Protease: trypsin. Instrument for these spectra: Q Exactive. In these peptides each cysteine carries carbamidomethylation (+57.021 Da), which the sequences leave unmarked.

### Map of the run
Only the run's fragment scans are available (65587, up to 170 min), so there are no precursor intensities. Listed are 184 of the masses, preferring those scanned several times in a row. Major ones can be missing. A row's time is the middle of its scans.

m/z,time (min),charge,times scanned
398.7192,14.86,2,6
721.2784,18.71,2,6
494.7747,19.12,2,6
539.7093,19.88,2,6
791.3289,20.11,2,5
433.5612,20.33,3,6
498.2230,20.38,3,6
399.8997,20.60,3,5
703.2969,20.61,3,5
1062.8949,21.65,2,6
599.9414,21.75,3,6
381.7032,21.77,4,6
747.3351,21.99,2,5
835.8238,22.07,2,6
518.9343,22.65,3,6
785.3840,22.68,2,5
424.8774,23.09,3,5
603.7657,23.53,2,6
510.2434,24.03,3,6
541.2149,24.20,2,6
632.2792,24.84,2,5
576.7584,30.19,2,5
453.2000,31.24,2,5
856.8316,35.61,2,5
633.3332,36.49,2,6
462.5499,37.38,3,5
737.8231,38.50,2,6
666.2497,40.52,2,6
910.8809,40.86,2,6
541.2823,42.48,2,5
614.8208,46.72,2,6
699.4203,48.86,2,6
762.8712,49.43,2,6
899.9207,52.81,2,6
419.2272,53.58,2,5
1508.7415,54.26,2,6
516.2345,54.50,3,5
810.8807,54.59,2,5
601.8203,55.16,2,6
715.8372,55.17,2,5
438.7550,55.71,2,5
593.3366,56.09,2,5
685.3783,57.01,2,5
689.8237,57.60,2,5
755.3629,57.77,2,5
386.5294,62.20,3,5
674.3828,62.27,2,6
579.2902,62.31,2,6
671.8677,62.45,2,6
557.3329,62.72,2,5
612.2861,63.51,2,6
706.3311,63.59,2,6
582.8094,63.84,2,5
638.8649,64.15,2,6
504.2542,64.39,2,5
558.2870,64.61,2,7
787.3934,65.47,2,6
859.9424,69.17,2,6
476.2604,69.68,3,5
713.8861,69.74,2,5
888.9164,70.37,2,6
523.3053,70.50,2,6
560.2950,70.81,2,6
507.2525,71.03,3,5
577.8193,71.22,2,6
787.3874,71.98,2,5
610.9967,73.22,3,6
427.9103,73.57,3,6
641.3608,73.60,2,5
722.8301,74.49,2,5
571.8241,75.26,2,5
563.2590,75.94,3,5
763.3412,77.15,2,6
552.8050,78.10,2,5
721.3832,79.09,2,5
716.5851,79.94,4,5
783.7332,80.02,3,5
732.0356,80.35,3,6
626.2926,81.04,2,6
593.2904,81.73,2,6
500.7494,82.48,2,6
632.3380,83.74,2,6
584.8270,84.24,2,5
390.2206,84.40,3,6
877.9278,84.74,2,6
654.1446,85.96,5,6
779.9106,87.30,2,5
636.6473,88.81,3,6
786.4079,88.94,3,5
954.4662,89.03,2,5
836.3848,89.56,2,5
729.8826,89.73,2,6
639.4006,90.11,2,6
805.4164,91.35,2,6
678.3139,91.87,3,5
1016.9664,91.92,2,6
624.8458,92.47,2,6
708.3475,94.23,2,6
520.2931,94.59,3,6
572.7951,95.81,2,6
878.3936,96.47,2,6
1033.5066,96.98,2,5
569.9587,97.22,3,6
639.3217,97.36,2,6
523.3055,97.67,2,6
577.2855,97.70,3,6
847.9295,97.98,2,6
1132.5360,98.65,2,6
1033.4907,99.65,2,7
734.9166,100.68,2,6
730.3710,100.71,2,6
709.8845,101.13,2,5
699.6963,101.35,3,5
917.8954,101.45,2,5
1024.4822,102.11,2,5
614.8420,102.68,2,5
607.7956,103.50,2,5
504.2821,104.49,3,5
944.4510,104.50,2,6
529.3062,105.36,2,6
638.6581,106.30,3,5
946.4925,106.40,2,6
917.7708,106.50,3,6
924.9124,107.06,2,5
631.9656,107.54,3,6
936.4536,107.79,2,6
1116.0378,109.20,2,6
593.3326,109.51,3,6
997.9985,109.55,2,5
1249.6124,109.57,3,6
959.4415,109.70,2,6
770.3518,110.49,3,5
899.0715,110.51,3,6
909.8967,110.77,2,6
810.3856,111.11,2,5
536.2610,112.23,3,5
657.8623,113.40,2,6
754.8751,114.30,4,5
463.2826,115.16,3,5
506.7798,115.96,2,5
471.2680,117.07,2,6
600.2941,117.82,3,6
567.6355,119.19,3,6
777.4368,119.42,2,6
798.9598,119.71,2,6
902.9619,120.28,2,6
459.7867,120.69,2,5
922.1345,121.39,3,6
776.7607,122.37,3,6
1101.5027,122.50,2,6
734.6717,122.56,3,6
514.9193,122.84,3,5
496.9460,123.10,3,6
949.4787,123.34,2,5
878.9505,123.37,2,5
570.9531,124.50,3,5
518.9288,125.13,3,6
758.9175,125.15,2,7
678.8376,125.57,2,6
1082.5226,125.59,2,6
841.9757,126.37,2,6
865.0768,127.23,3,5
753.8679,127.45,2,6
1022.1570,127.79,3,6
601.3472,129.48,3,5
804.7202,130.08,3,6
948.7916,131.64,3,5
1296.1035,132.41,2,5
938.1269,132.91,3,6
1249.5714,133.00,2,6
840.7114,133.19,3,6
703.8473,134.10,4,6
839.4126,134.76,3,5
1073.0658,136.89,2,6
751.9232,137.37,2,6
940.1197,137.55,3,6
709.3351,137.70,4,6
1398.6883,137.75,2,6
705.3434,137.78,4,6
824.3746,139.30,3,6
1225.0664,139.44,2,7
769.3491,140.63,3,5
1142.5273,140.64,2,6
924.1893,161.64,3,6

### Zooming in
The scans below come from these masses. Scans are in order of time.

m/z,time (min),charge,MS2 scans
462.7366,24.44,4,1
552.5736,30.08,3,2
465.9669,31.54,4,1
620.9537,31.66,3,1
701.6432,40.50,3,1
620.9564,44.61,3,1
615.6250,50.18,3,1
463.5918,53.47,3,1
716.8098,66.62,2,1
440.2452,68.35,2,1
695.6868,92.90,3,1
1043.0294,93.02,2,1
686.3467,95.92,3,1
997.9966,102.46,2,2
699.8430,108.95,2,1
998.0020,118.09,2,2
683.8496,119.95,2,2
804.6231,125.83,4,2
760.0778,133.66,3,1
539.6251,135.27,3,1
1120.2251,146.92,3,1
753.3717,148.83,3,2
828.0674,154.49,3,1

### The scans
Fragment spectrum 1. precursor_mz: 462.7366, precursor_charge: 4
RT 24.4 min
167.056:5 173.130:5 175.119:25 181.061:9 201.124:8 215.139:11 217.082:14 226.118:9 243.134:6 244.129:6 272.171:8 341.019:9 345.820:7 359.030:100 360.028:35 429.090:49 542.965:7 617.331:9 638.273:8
Fragment ions: no ion series assigned
Putative peptide: unidentified

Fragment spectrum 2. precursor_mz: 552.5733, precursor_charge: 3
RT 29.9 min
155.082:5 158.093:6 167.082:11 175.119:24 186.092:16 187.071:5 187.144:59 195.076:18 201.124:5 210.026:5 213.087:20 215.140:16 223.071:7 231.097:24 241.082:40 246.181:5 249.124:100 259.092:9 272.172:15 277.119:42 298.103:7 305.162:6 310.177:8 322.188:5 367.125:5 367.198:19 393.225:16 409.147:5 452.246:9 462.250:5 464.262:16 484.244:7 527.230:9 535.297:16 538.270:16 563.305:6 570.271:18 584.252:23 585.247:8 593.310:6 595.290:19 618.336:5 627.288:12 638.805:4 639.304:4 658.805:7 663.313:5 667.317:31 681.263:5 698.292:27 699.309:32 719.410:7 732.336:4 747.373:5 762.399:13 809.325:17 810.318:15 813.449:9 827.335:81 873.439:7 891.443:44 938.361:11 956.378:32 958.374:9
Fragment ions: {"175.119": "y_1", "322.188": "y_2", "393.225": "y_3", "464.262": "y_4", "484.244": "y_8^2+", "570.271": "y_10^2+", "627.288": "y_11^2+", "699.309": "y_13^2+", "259.092": "b_2", "158.093": "y_1-NH3", "305.162": "y_2-NH3", "241.082": "b_2-H2O", "298.103": "b_3-H2O", "827.335": "b_8-H2O", "956.378": "b_9-H2O", "231.097": "a_2"}
Putative peptide: EEGSNGDREMSAAFR
Assignment confidence: almost certain, 99%

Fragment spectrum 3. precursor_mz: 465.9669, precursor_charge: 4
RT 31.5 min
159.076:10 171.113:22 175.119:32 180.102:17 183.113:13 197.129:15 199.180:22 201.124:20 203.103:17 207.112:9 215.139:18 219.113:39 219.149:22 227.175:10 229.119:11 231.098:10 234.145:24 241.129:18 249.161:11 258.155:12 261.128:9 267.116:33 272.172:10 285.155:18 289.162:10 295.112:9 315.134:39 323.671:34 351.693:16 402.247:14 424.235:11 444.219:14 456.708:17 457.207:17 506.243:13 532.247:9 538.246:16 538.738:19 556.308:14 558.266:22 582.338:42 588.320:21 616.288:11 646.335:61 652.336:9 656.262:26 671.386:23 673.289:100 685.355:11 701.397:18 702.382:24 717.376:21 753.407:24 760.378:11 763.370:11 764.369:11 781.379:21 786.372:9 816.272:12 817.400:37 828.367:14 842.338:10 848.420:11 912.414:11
Fragment ions: {"234.145": "y_2", "652.336": "y_5", "781.379": "y_6", "261.128": "y_6^3+", "912.414": "y_7", "456.708": "y_7^2+", "538.246": "y_8^2+", "258.155": "b_2", "444.219": "b_4", "558.266": "b_5", "673.289": "b_6", "786.372": "b_7", "180.102": "y_3-H2O^2+", "717.376": "y_6-CH4SO", "763.370": "y_6-H2O", "848.420": "y_7-CH4SO", "506.243": "y_8-CH4SO^2+", "241.129": "b_2-NH3", "656.262": "b_6-NH3", "457.207": "y_7^2+ isotope"}
Putative peptide: TREGNDLYMEM[Oxidation]KE[Methyl]SK
Assignment confidence: about even, 45%
Close rivals: TREGNDLYMEM[Oxidation]K[Methyl]ESK - less likely, 35%; TREGNDLYME[Methyl]M[Oxidation]KESK - less likely, 5%
Same sequence; the site is what is uncertain.

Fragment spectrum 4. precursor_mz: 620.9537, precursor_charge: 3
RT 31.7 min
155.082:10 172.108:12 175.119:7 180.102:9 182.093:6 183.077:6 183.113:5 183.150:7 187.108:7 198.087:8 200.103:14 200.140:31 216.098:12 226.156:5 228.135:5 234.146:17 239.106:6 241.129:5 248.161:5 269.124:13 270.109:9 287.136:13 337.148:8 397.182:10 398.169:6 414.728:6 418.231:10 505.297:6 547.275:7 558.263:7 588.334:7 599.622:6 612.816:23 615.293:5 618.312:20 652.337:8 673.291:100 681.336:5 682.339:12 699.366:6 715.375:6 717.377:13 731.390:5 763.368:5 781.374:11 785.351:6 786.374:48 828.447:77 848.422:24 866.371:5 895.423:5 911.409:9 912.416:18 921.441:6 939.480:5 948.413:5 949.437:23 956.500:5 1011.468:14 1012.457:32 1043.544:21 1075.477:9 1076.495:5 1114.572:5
Fragment ions: {"234.146": "y_2", "505.297": "y_4", "652.337": "y_5", "781.374": "y_6", "912.416": "y_7", "1075.477": "y_8", "558.263": "b_5", "673.291": "b_6", "337.148": "b_6^2+", "786.374": "b_7", "949.437": "b_8", "180.102": "y_3-H2O^2+", "588.334": "y_5-CH4SO", "717.377": "y_6-CH4SO", "763.368": "y_6-H2O", "848.422": "y_7-CH4SO", "241.129": "b_2-NH3", "921.441": "a_8", "599.622": "parent-CH4SO^3+"}
Putative peptide: TREGNDLYMEM[Oxidation]KE[Methyl]SK
Assignment confidence: about even, 50%
Close rivals: TREGNDLYMEM[Oxidation]K[Methyl]ESK - less likely, 35%
Same sequence; the site is what is uncertain.

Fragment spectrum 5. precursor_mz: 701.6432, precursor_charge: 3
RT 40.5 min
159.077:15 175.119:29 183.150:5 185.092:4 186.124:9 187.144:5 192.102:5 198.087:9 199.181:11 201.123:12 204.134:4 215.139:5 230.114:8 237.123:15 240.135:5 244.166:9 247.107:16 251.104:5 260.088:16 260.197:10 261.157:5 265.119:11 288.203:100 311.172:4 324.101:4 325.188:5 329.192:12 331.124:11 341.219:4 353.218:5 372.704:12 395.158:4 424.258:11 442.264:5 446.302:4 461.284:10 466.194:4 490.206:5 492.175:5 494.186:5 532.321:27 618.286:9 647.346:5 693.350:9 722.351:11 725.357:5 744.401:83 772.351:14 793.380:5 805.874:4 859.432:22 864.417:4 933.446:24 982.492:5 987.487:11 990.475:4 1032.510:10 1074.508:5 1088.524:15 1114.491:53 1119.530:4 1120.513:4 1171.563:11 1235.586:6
Fragment ions: {"175.119": "y_1", "461.284": "y_4", "532.321": "y_5", "647.346": "y_6", "744.401": "y_7", "372.704": "y_7^2+", "859.432": "y_8", "987.487": "y_9", "1088.524": "y_10", "1235.586": "y_11", "618.286": "y_11^2+", "725.357": "y_13^2+", "159.077": "b_2", "331.124": "b_4", "494.186": "b_5", "693.350": "y_13-CH4SO^2+", "198.087": "b_3-H2O", "466.194": "a_5", "260.088": "int SGD", "492.175": "int M[Oxidation]TQD"}
Putative peptide: ASGDYCTIM[Oxidation]TQDPDAGKTR
Assignment confidence: almost certain, 99%

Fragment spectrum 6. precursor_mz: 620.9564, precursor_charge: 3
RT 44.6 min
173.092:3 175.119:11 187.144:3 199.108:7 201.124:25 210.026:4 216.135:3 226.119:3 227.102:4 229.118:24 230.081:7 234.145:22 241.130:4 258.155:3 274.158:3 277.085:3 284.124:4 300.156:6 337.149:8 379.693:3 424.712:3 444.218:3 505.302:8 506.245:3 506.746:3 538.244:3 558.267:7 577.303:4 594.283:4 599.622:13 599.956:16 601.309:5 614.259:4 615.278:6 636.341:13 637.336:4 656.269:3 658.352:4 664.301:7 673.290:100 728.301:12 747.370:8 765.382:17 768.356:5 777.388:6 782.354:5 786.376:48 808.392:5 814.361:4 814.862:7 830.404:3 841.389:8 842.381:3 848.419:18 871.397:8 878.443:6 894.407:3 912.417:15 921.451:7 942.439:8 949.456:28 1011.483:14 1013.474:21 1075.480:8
Fragment ions: {"234.145": "y_2", "505.302": "y_4", "636.341": "y_5", "765.382": "y_6", "912.417": "y_7", "1075.480": "y_8", "538.244": "y_8^2+", "258.155": "b_2", "444.218": "b_4", "558.267": "b_5", "673.290": "b_6", "337.149": "b_6^2+", "786.376": "b_7", "814.361": "b_13^2+", "216.135": "y_2-H2O", "747.370": "y_6-H2O", "848.419": "y_7-CH4SO", "894.407": "y_7-H2O", "1011.483": "y_8-CH4SO", "506.245": "y_8-CH4SO^2+", "871.397": "y_14-H2O^2+", "241.130": "b_2-NH3", "656.269": "b_6-NH3", "768.356": "b_7-H2O", "599.622": "parent-CH4SO^3+", "615.278": "parent-NH3^3+", "201.124": "int DL-CO", "229.118": "int DL", "277.085": "int M[Oxidation]E", "506.746": "y_8-CH4SO^2+ isotope", "599.956": "parent-CH4SO^3+ isotope", "814.862": "b_13^2+ isotope"}
Putative peptide: TREGNDLYM[Oxidation]EMKE[Methyl]SK
Assignment confidence: about even, 50%
Close rivals: TREGNDLYM[Oxidation]EMK[Methyl]ESK - about even, 40%
Same sequence; the site is what is uncertain.

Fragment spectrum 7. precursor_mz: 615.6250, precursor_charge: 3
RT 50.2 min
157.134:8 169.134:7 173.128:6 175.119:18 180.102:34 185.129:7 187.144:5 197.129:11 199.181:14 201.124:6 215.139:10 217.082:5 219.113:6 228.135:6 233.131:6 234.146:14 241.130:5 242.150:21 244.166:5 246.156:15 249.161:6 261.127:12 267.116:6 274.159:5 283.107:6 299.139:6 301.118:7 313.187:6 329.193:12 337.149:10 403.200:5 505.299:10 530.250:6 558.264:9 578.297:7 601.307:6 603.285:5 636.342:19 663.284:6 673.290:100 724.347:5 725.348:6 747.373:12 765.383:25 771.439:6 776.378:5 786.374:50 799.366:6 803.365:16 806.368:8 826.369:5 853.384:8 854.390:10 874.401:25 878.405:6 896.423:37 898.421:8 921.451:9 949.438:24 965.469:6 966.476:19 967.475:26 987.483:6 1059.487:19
Fragment ions: {"234.146": "y_2", "505.299": "y_4", "636.342": "y_5", "765.383": "y_6", "896.423": "y_7", "1059.487": "y_8", "530.250": "y_8^2+", "558.264": "b_5", "673.290": "b_6", "337.149": "b_6^2+", "786.374": "b_7", "949.438": "b_8", "806.368": "b_13^2+", "180.102": "y_3-H2O^2+", "747.373": "y_6-H2O", "878.405": "y_7-H2O", "241.130": "b_2-NH3", "283.107": "int EGN-H2O", "301.118": "int EGN", "403.200": "int MKE[Methyl]"}
Putative peptide: TREGNDLYMEMKE[Methyl]SK
Assignment confidence: about even, 50%
Close rivals: TREGNDLYMEMK[Methyl]ESK - about even, 40%
Same sequence; the site is what is uncertain.

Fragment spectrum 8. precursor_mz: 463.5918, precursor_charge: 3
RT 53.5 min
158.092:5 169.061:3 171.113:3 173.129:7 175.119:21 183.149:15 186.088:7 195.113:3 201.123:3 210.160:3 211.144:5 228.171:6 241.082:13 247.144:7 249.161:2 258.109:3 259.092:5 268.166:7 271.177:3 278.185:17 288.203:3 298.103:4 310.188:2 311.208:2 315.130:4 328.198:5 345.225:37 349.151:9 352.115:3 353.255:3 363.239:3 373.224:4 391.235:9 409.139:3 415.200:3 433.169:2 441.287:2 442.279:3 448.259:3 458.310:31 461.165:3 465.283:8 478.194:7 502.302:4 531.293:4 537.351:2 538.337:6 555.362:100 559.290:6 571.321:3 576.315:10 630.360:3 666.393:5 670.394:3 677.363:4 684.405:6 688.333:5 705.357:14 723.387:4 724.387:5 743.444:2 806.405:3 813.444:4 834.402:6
Fragment ions: {"175.119": "y_1", "288.203": "y_2", "345.225": "y_3", "458.310": "y_4", "555.362": "y_5", "278.185": "y_5^2+", "684.405": "y_6", "813.444": "y_7", "228.171": "b_2", "391.235": "b_3", "448.259": "b_4", "576.315": "b_5", "705.357": "b_6", "834.402": "b_7", "158.092": "y_1-NH3", "271.177": "y_2-NH3", "328.198": "y_3-NH3", "441.287": "y_4-NH3", "538.337": "y_5-NH3", "666.393": "y_6-H2O", "210.160": "b_2-H2O", "211.144": "b_2-NH3", "373.224": "b_3-H2O", "559.290": "b_5-NH3", "688.333": "b_6-NH3", "363.239": "a_3", "677.363": "a_6", "806.405": "a_7", "171.113": "int LG", "186.088": "int GQ", "241.082": "int EE-H2O", "258.109": "int QE", "259.092": "int EE", "268.166": "int PLG", "315.130": "int GQE", "349.151": "int YGQ", "478.194": "int YGQE"}
Putative peptide: KVYGQEEPLGLR
Assignment confidence: almost certain, 99%

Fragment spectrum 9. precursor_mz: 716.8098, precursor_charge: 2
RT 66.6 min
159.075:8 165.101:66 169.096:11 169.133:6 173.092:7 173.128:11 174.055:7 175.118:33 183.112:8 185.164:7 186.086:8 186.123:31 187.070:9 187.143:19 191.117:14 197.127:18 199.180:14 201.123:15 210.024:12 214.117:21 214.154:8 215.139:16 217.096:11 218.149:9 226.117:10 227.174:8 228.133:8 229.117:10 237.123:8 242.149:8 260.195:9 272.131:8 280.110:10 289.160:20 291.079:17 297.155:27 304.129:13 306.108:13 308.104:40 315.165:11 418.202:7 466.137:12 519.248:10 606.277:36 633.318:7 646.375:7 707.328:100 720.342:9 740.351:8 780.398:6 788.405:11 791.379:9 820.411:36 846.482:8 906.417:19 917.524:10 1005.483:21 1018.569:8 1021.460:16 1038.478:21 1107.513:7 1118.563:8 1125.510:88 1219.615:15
Fragment ions: {"175.118": "y_1", "289.160": "y_2", "418.202": "y_3", "519.248": "y_4", "606.277": "y_5", "707.328": "y_6", "820.411": "y_7", "1038.478": "y_8", "1125.510": "y_9", "308.104": "b_2", "272.131": "y_2-NH3", "1021.460": "y_8-NH3", "280.110": "a_2", "187.143": "int IT-CO", "197.127": "int IT-H2O", "215.139": "int IT", "306.108": "int SW[Dioxidation]", "466.137": "int CSW[Dioxidation]"}
Putative peptide: FCSW[Dioxidation]ITSTENR
Assignment confidence: highly likely, 90%

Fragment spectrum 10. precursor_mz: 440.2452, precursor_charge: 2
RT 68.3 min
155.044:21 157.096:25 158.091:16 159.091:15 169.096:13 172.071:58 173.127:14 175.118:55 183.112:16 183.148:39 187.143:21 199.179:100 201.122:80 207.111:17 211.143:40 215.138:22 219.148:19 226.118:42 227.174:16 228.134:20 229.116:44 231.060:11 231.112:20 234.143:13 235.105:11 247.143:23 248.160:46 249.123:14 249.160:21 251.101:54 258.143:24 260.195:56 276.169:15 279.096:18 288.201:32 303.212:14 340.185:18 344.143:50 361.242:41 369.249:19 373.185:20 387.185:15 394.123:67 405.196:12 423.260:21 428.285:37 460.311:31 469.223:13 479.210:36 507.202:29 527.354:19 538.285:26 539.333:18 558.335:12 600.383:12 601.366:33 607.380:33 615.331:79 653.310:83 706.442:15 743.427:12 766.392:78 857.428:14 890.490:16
Fragment ions: no ion series assigned
Putative peptide: not identified

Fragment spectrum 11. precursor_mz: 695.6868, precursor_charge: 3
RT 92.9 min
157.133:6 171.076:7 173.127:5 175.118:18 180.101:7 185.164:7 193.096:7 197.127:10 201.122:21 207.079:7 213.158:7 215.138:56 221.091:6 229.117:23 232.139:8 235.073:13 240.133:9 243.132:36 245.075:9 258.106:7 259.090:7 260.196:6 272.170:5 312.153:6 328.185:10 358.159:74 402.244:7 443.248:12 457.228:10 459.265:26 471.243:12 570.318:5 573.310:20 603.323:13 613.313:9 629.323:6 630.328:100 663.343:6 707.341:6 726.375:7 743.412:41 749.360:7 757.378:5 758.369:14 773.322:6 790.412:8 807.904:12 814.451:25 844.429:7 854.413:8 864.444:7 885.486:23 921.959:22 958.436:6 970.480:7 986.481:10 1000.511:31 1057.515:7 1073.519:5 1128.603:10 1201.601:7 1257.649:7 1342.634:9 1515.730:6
Fragment ions: {"175.118": "y_1", "232.139": "y_2", "402.244": "y_4", "459.265": "y_5", "573.310": "y_6", "630.328": "y_7", "743.412": "y_8", "814.451": "y_9", "885.486": "y_10", "443.248": "y_10^2+", "1000.511": "y_11", "1128.603": "y_12", "1257.649": "y_13", "629.323": "y_13^2+", "1515.730": "y_15", "758.369": "y_15^2+", "807.904": "y_16^2+", "864.444": "y_17^2+", "921.959": "y_18^2+", "986.481": "y_19^2+", "243.132": "b_2", "358.159": "b_3", "471.243": "b_4", "1342.634": "b_12", "749.360": "y_15-H2O^2+", "215.138": "a_2", "185.164": "int LV-CO", "201.122": "int DL-CO", "213.158": "int LV", "229.117": "int DL", "245.075": "int ED", "258.106": "int DAA", "259.090": "int EQ[Deamidated]", "328.185": "int DLV", "457.228": "int EDLV"}
Putative peptide: LEDLVEQ[Deamidated]EKDAALGNGGLGR
Assignment confidence: highly likely, 95%

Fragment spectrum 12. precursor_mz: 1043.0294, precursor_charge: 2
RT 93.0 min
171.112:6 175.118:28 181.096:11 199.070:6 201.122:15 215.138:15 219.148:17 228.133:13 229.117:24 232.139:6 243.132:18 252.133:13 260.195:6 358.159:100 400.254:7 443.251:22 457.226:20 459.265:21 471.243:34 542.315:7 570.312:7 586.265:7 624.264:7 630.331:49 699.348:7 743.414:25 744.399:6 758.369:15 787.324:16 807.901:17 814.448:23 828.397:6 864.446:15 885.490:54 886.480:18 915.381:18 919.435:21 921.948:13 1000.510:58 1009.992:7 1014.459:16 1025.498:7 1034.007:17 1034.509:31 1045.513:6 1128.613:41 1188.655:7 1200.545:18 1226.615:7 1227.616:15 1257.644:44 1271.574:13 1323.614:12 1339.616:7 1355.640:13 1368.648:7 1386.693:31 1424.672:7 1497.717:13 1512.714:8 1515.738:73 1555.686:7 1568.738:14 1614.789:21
Same neutral mass as scan 11, in a different charge state and at about the same time. Recurring here: scan 11's y_11, y_12, y_13, y_15, y_15^2+, y_16^2+, y_17^2+ and y_18^2+.
Fragment ions: {"175.118": "y_1", "232.139": "y_2", "459.265": "y_5", "630.331": "y_7", "743.414": "y_8", "814.448": "y_9", "885.490": "y_10", "443.251": "y_10^2+", "1000.510": "y_11", "1128.613": "y_12", "1257.644": "y_13", "1386.693": "y_14", "1515.738": "y_15", "758.369": "y_15^2+", "1614.789": "y_16", "807.901": "y_16^2+", "864.446": "y_17^2+", "921.948": "y_18^2+", "243.132": "b_2", "358.159": "b_3", "471.243": "b_4", "570.312": "b_5", "699.348": "b_6", "828.397": "b_7", "1200.545": "b_10", "1271.574": "b_11", "1512.714": "b_14", "1497.717": "y_15-H2O", "215.138": "a_2", "542.315": "a_5", "1034.007": "parent-H2O^2+", "1034.509": "parent-NH3^2+", "171.112": "int LG", "201.122": "int DL-CO", "228.133": "int GGL", "229.117": "int DL", "457.226": "int EDLV"}
Putative peptide: LEDLVEQ[Deamidated]EKDAALGNGGLGR
Assignment confidence: almost certain, 99%

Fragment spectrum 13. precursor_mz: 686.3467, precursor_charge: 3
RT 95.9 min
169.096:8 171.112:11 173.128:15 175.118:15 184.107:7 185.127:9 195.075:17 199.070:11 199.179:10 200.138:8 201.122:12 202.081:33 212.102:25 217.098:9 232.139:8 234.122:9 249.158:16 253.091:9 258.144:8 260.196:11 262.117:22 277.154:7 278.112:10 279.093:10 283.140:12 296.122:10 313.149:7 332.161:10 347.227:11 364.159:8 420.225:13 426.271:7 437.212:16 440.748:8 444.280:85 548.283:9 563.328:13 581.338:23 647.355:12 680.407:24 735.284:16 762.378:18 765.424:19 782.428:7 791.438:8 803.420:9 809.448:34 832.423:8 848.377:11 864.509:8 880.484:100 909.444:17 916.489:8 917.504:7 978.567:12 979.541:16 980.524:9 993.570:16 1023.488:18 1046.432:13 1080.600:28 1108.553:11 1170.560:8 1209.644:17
Fragment ions: {"260.196": "y_2", "347.227": "y_3", "444.280": "y_4", "581.338": "y_5", "680.407": "y_6", "809.448": "y_7", "880.484": "y_8", "440.748": "y_8^2+", "993.570": "y_9", "1080.600": "y_10", "1209.644": "y_11", "212.102": "b_2", "313.149": "b_3", "735.284": "b_7", "848.377": "b_8", "426.271": "y_4-H2O", "563.328": "y_5-H2O", "791.438": "y_7-H2O", "195.075": "b_2-NH3", "296.122": "b_3-NH3", "1046.432": "b_10-H2O", "184.107": "a_2", "171.112": "int GL", "173.128": "int SI-CO", "185.127": "int IA", "201.122": "int SI", "437.212": "int AEVH"}
Putative peptide: NPTSYDGLESIAEVHPSIK
Assignment confidence: almost certain, 99%

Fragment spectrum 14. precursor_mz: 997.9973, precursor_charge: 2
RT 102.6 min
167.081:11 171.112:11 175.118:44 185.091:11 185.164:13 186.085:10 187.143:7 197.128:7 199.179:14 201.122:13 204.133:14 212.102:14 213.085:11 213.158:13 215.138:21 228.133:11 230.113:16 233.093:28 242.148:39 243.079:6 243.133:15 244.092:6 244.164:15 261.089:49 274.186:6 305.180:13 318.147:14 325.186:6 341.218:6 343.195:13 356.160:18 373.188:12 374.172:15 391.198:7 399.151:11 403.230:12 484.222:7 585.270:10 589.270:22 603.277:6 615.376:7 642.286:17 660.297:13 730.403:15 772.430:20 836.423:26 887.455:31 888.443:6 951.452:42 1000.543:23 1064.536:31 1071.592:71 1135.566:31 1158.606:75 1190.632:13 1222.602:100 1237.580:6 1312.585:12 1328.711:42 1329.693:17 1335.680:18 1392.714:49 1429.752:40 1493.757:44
Fragment ions: {"175.118": "y_1", "1135.566": "y_10", "1222.602": "y_11", "1335.680": "y_12", "1392.714": "y_13", "1493.757": "y_14", "261.089": "b_2", "374.172": "b_3", "603.277": "b_5", "660.297": "b_6", "1158.606": "y_11-CH4SO", "1328.711": "y_13-CH4SO", "1429.752": "y_14-CH4SO", "243.079": "b_2-H2O", "356.160": "b_3-H2O", "484.222": "b_4-H2O", "585.270": "b_5-H2O", "642.286": "b_6-H2O", "233.093": "a_2", "325.186": "int IQT-H2O", "343.195": "int IQT", "373.188": "int MIQ"}
Putative peptide: EMIQTGISTIDVM[Oxidation]NSIAR
Assignment confidence: highly likely, 90%

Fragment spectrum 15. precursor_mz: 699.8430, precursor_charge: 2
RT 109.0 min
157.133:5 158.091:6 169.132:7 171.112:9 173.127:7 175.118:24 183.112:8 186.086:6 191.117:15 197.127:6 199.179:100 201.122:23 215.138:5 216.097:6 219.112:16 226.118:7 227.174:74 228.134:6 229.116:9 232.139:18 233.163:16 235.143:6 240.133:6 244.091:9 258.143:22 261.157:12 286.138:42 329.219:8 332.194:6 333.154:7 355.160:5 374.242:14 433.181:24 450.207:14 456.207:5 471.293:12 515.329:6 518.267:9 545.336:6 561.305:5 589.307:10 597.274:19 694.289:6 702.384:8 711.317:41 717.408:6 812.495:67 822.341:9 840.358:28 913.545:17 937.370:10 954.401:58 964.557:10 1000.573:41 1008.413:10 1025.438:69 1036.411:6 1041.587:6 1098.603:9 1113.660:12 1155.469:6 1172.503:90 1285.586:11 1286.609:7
Fragment ions: {"175.118": "y_1", "232.139": "y_2", "450.207": "y_3", "597.274": "y_4", "711.317": "y_5", "954.401": "y_7", "1025.438": "y_8", "1172.503": "y_9", "1285.586": "y_10", "227.174": "b_2", "374.242": "b_3", "158.091": "y_1-NH3", "433.181": "y_3-NH3", "694.289": "y_5-NH3", "937.370": "y_7-NH3", "1008.413": "y_8-NH3", "1155.469": "y_9-NH3", "199.179": "a_2", "191.117": "int FA-CO", "216.097": "int EN-CO", "219.112": "int FA", "233.163": "int LF-CO", "244.091": "int EN", "261.157": "int LF", "332.194": "int LFA"}
Putative peptide: ILFAENNFW[Dioxidation]GR
Assignment confidence: about even, 55%
Close rivals: ILFANENFW[Dioxidation]GR - less likely, 35%
The peaks leave doubt about the order of one residue pair.

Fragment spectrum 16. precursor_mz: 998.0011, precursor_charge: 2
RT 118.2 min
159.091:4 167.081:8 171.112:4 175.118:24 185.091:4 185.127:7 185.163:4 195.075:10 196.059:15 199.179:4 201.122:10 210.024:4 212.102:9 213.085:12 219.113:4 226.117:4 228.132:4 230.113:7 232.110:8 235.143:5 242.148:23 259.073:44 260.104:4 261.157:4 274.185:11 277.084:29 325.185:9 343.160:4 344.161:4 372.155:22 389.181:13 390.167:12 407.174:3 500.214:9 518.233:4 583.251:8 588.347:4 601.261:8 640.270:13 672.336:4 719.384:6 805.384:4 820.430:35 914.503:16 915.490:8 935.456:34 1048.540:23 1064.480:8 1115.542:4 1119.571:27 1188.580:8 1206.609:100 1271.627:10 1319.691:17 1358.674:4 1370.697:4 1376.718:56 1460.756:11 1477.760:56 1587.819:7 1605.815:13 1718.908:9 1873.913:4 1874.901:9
Fragment ions: {"175.118": "y_1", "1119.571": "y_10", "1206.609": "y_11", "1319.691": "y_12", "1376.718": "y_13", "1477.760": "y_14", "1605.815": "y_15", "1718.908": "y_16", "277.084": "b_2", "390.167": "b_3", "1587.819": "y_15-H2O", "213.085": "b_2-CH4SO", "259.073": "b_2-H2O", "372.155": "b_3-H2O", "500.214": "b_4-H2O", "601.261": "b_5-H2O", "171.112": "int GI", "185.127": "int IA", "201.122": "int IS", "212.102": "int QT-H2O", "230.113": "int QT", "242.148": "int IQ", "389.181": "int M[Oxidation]IQ"}
Putative peptide: EM[Oxidation]IQTGISTIDVMNSIAR
Assignment confidence: highly likely, 90%

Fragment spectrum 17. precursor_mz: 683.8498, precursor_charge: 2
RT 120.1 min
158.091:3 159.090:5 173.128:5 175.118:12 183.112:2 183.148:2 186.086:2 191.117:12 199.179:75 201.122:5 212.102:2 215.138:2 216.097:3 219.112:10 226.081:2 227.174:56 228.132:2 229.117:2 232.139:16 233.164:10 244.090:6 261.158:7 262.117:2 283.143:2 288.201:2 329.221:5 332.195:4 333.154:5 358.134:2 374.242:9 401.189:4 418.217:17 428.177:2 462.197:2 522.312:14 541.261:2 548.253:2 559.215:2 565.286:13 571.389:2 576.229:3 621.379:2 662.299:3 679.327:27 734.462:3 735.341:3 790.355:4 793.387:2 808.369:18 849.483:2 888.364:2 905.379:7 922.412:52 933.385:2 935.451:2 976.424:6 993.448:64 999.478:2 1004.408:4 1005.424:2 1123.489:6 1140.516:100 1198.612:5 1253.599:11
Fragment ions: {"175.118": "y_1", "232.139": "y_2", "418.217": "y_3", "565.286": "y_4", "679.327": "y_5", "808.369": "y_6", "922.412": "y_7", "993.448": "y_8", "1140.516": "y_9", "1253.599": "y_10", "227.174": "b_2", "374.242": "b_3", "158.091": "y_1-NH3", "401.189": "y_3-NH3", "548.253": "y_4-NH3", "662.299": "y_5-NH3", "790.355": "y_6-H2O", "905.379": "y_7-NH3", "976.424": "y_8-NH3", "1123.489": "y_9-NH3", "199.179": "a_2", "186.086": "int AN", "191.117": "int FA-CO", "216.097": "int NE-CO", "219.112": "int FA", "226.081": "int NE-H2O", "233.164": "int LF-CO", "244.090": "int NE", "261.158": "int LF", "262.117": "int NF", "332.195": "int LFA", "333.154": "int FAN", "358.134": "int NEN", "462.197": "int FANE", "159.090": "Imm-W"}
Putative peptide: ILFANENFWGR
Assignment confidence: about even, 60%
Close rivals: ILFAENNFWGR - less likely, 15%
The peaks leave doubt about the order of one residue pair.

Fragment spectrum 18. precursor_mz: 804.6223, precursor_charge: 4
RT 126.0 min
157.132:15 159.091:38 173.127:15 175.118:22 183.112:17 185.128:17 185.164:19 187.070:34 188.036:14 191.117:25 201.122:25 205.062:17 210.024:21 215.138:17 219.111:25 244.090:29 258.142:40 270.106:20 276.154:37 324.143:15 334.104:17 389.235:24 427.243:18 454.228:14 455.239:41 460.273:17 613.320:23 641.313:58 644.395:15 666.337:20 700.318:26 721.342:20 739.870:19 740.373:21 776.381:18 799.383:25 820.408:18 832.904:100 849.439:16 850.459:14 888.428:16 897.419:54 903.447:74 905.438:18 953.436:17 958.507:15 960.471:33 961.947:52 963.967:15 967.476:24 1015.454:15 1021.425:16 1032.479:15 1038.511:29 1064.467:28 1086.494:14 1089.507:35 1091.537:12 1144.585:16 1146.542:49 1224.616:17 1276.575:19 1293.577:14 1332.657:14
Fragment ions: {"276.154": "y_2", "389.235": "y_3", "460.273": "y_4", "644.395": "y_6", "666.337": "y_12^2+", "739.870": "y_13^2+", "832.904": "y_15^2+", "897.419": "y_16^2+", "961.947": "y_17^2+", "219.111": "b_2", "455.239": "b_4", "641.313": "b_5", "903.447": "b_7", "960.471": "b_8", "1089.507": "b_9", "1146.542": "b_10", "1293.577": "b_11", "258.142": "y_2-H2O", "888.428": "y_16-H2O^2+", "953.436": "y_17-NH3^2+", "191.117": "a_2", "427.243": "a_4", "613.320": "a_5", "157.132": "int LA-CO", "185.128": "int LA", "187.070": "int GE", "205.062": "int GM[Oxidation]", "244.090": "int GEG", "324.143": "int HW", "334.104": "int EGM[Oxidation]", "159.091": "Imm-W", "740.373": "y_13^2+ isotope"}
Putative peptide: AFVHWYVGEGM[Oxidation]EEGEFSEAREDLAALEK
Assignment confidence: about even, 55%
Close rivals: AFVHWYVGEGM[Oxidation]EEGEFSEAREDIAALEK - about even, 45%
I/L variants: identical fragment masses.

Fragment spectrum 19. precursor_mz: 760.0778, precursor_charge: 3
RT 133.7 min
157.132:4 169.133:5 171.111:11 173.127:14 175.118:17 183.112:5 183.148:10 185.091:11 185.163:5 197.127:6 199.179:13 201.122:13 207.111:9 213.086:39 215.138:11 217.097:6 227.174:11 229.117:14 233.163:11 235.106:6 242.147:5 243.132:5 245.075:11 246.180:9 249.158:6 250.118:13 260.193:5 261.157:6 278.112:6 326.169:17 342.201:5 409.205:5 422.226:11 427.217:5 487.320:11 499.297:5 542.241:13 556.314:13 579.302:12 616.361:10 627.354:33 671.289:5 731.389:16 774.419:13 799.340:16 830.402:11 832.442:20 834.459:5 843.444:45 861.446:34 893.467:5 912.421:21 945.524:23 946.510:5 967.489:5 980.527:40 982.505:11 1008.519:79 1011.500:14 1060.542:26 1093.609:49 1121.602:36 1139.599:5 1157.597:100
Fragment ions: {"246.180": "y_2", "487.320": "y_4", "616.361": "y_5", "731.389": "y_6", "832.442": "y_7", "945.524": "y_8", "1060.542": "y_9", "1157.597": "y_10", "579.302": "y_10^2+", "499.297": "b_4", "556.314": "b_5", "627.354": "b_6", "774.419": "b_7", "861.446": "b_8", "1008.519": "b_9", "1121.602": "b_10", "843.444": "b_8-H2O", "422.226": "b_8-H2O^2+", "980.527": "a_9", "1093.609": "a_10", "1139.599": "parent^2+", "185.091": "int PD-CO", "197.127": "int LT-H2O", "201.122": "int DL-CO", "207.111": "int FS-CO", "213.086": "int PD", "215.138": "int LT", "217.097": "int FS-H2O", "229.117": "int DL", "233.163": "int FL-CO", "235.106": "int FS", "242.147": "int QI", "245.075": "int DE", "261.157": "int FL", "326.169": "int LPD", "427.217": "int PDLT", "542.241": "int PDLTD"}
Putative peptide: RLTQGAFSFLPDLTDEQIVK
Assignment confidence: almost certain, 99%

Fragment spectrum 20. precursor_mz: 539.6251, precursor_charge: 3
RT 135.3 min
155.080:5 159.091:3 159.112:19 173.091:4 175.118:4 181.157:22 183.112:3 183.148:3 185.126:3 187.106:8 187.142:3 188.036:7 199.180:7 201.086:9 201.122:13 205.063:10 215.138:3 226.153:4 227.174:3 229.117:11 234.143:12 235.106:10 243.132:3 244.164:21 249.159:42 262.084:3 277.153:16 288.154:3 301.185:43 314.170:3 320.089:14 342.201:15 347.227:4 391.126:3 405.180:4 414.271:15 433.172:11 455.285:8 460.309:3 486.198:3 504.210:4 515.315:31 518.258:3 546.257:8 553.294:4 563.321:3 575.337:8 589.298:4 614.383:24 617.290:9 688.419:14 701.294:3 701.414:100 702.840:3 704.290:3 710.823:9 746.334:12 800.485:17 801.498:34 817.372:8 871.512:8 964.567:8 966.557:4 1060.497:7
Fragment ions: {"244.164": "y_2", "301.185": "y_3", "414.271": "y_4", "515.315": "y_5", "614.383": "y_6", "701.414": "y_7", "800.485": "y_8", "871.512": "y_9", "205.063": "b_2", "320.089": "b_3", "433.172": "b_4", "546.257": "b_5", "617.290": "b_6", "746.334": "b_7", "817.372": "b_8", "226.153": "y_2-H2O", "249.159": "y_5-H2O^2+", "553.294": "b_6-CH4SO", "405.180": "a_4", "518.258": "a_5", "589.298": "a_6", "155.080": "int GP", "159.112": "int VS-CO", "173.091": "int AE-CO", "183.112": "int VT-H2O", "185.126": "int LA", "187.106": "int VS", "187.142": "int TL-CO", "199.180": "int IL-CO", "201.086": "int AE", "201.122": "int VT", "215.138": "int TL", "227.174": "int IL", "229.117": "int DI", "288.154": "int SVT", "314.170": "int LAE", "342.201": "int DIL"}
Putative peptide: GM[Oxidation]DILAEAVSVTLGPK
Assignment confidence: almost certain, 99%

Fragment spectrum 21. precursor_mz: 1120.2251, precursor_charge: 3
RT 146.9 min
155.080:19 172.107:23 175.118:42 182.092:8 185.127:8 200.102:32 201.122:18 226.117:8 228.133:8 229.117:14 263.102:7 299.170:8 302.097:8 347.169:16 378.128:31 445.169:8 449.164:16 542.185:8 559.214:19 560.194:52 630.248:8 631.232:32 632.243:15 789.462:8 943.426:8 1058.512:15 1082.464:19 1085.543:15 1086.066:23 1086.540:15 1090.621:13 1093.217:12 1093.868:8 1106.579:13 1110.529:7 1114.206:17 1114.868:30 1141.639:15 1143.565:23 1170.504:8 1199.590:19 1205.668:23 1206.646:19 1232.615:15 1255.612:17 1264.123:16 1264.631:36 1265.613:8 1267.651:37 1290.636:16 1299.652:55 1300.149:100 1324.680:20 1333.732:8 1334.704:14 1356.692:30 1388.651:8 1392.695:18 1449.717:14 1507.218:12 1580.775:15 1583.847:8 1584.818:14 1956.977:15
Fragment ions: {"175.118": "y_1", "789.462": "y_6", "1090.621": "y_9", "1205.668": "y_10", "1333.732": "y_11", "1583.847": "y_13", "1085.543": "y_18^2+", "1199.590": "y_20^2+", "1264.123": "y_21^2+", "1299.652": "y_22^2+", "200.102": "b_2", "347.169": "b_3", "1255.612": "y_21-NH3^2+", "1267.651": "y_22-CH4SO^2+", "1290.636": "y_22-H2O^2+", "182.092": "b_2-H2O", "445.169": "b_4-NH3", "559.214": "b_5-H2O", "560.194": "b_5-NH3", "630.248": "b_6-H2O", "631.232": "b_6-NH3", "943.426": "b_9-H2O", "172.107": "a_2", "1114.206": "parent-H2O^3+", "302.097": "int DDA", "378.128": "int FDD", "449.164": "int AFDD", "1264.631": "y_21^2+ isotope", "1300.149": "y_22^2+ isotope"}
Putative peptide: QAFDDAIAELDTLNEESYKDSTLIM[Oxidation]QLLR
Assignment confidence: highly likely, 90%

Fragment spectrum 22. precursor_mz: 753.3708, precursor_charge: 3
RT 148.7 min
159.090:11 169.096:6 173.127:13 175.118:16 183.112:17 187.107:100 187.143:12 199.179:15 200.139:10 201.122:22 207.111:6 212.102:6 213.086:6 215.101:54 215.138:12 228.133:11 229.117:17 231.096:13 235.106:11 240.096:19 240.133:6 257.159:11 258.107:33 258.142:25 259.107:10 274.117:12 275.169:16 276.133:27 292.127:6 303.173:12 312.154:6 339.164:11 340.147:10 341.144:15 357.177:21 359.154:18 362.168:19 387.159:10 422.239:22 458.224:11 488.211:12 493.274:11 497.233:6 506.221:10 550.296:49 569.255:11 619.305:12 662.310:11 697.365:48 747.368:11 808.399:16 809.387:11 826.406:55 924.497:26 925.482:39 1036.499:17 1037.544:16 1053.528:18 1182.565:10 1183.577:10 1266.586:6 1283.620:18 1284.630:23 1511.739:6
Fragment ions: {"275.169": "y_2", "422.239": "y_3", "493.274": "y_4", "550.296": "y_5", "697.365": "y_6", "826.406": "y_7", "925.482": "y_8", "1053.528": "y_9", "1182.565": "y_10", "1283.620": "y_11", "1511.739": "y_13", "215.101": "b_2", "362.168": "b_3", "506.221": "b_5", "619.305": "b_6", "747.368": "b_8", "257.159": "y_2-H2O", "258.142": "y_2-NH3", "808.399": "y_7-H2O", "809.387": "y_7-NH3", "1036.499": "y_9-NH3", "1266.586": "y_11-NH3", "488.211": "b_5-H2O", "187.107": "a_2", "173.127": "int VT-CO", "183.112": "int VT-H2O", "200.139": "int QV-CO", "201.122": "int VT", "207.111": "int FS-CO", "213.086": "int TE-H2O", "228.133": "int QV", "229.117": "int EV", "231.096": "int TE", "235.106": "int FS", "240.096": "int EQ-H2O", "258.107": "int EQ", "274.117": "int FSG-H2O", "276.133": "int FQ", "292.127": "int FSG", "339.164": "int EQV-H2O", "341.144": "int TEQ-H2O", "357.177": "int EQV", "359.154": "int TEQ", "458.224": "int VTEQ", "1183.577": "y_10 isotope", "1284.630": "y_11 isotope"}
Putative peptide: DVFSGIGAEVTEQVEFGAFQK
Assignment confidence: almost certain, 99%

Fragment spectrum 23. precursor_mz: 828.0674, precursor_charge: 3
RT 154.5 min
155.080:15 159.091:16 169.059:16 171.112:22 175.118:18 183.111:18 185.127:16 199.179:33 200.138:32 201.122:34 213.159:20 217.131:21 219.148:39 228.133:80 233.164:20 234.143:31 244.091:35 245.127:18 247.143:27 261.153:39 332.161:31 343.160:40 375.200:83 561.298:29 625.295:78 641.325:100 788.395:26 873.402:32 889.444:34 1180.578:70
Fragment ions: no ion series assigned
Putative peptide: no reliable match

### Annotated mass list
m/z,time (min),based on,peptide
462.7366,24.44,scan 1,unknown
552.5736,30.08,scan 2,EEGSNGDREMSAAFR
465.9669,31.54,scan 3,TREGNDLYMEM[Oxidation]KE[Methyl]SK (site uncertain)
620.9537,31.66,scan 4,TREGNDLYMEM[Oxidation]KE[Methyl]SK (site uncertain)
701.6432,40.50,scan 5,ASGDYCTIM[Oxidation]TQDPDAGKTR
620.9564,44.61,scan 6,TREGNDLYM[Oxidation]EMKE[Methyl]SK (site uncertain)
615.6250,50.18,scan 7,TREGNDLYMEMKE[Methyl]SK (site uncertain)
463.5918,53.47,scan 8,KVYGQEEPLGLR
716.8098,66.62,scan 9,FCSW[Dioxidation]ITSTENR
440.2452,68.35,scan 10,unknown
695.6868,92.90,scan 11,LEDLVEQ[Deamidated]EKDAALGNGGLGR
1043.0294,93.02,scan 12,LEDLVEQ[Deamidated]EKDAALGNGGLGR
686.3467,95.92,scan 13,NPTSYDGLESIAEVHPSIK
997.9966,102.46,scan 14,EMIQTGISTIDVM[Oxidation]NSIAR
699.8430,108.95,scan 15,ILFAENNFW[Dioxidation]GR (uncertain)
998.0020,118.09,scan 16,EM[Oxidation]IQTGISTIDVMNSIAR
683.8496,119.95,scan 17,ILFANENFWGR (uncertain)
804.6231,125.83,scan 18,AFVHWYVGEGM[Oxidation]EEGEFSEAREDLAALEK (I or L uncertain)
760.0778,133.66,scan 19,RLTQGAFSFLPDLTDEQIVK
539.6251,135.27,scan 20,GM[Oxidation]DILAEAVSVTLGPK
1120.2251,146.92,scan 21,QAFDDAIAELDTLNEESYKDSTLIM[Oxidation]QLLR
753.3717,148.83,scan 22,DVFSGIGAEVTEQVEFGAFQK
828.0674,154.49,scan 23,unknown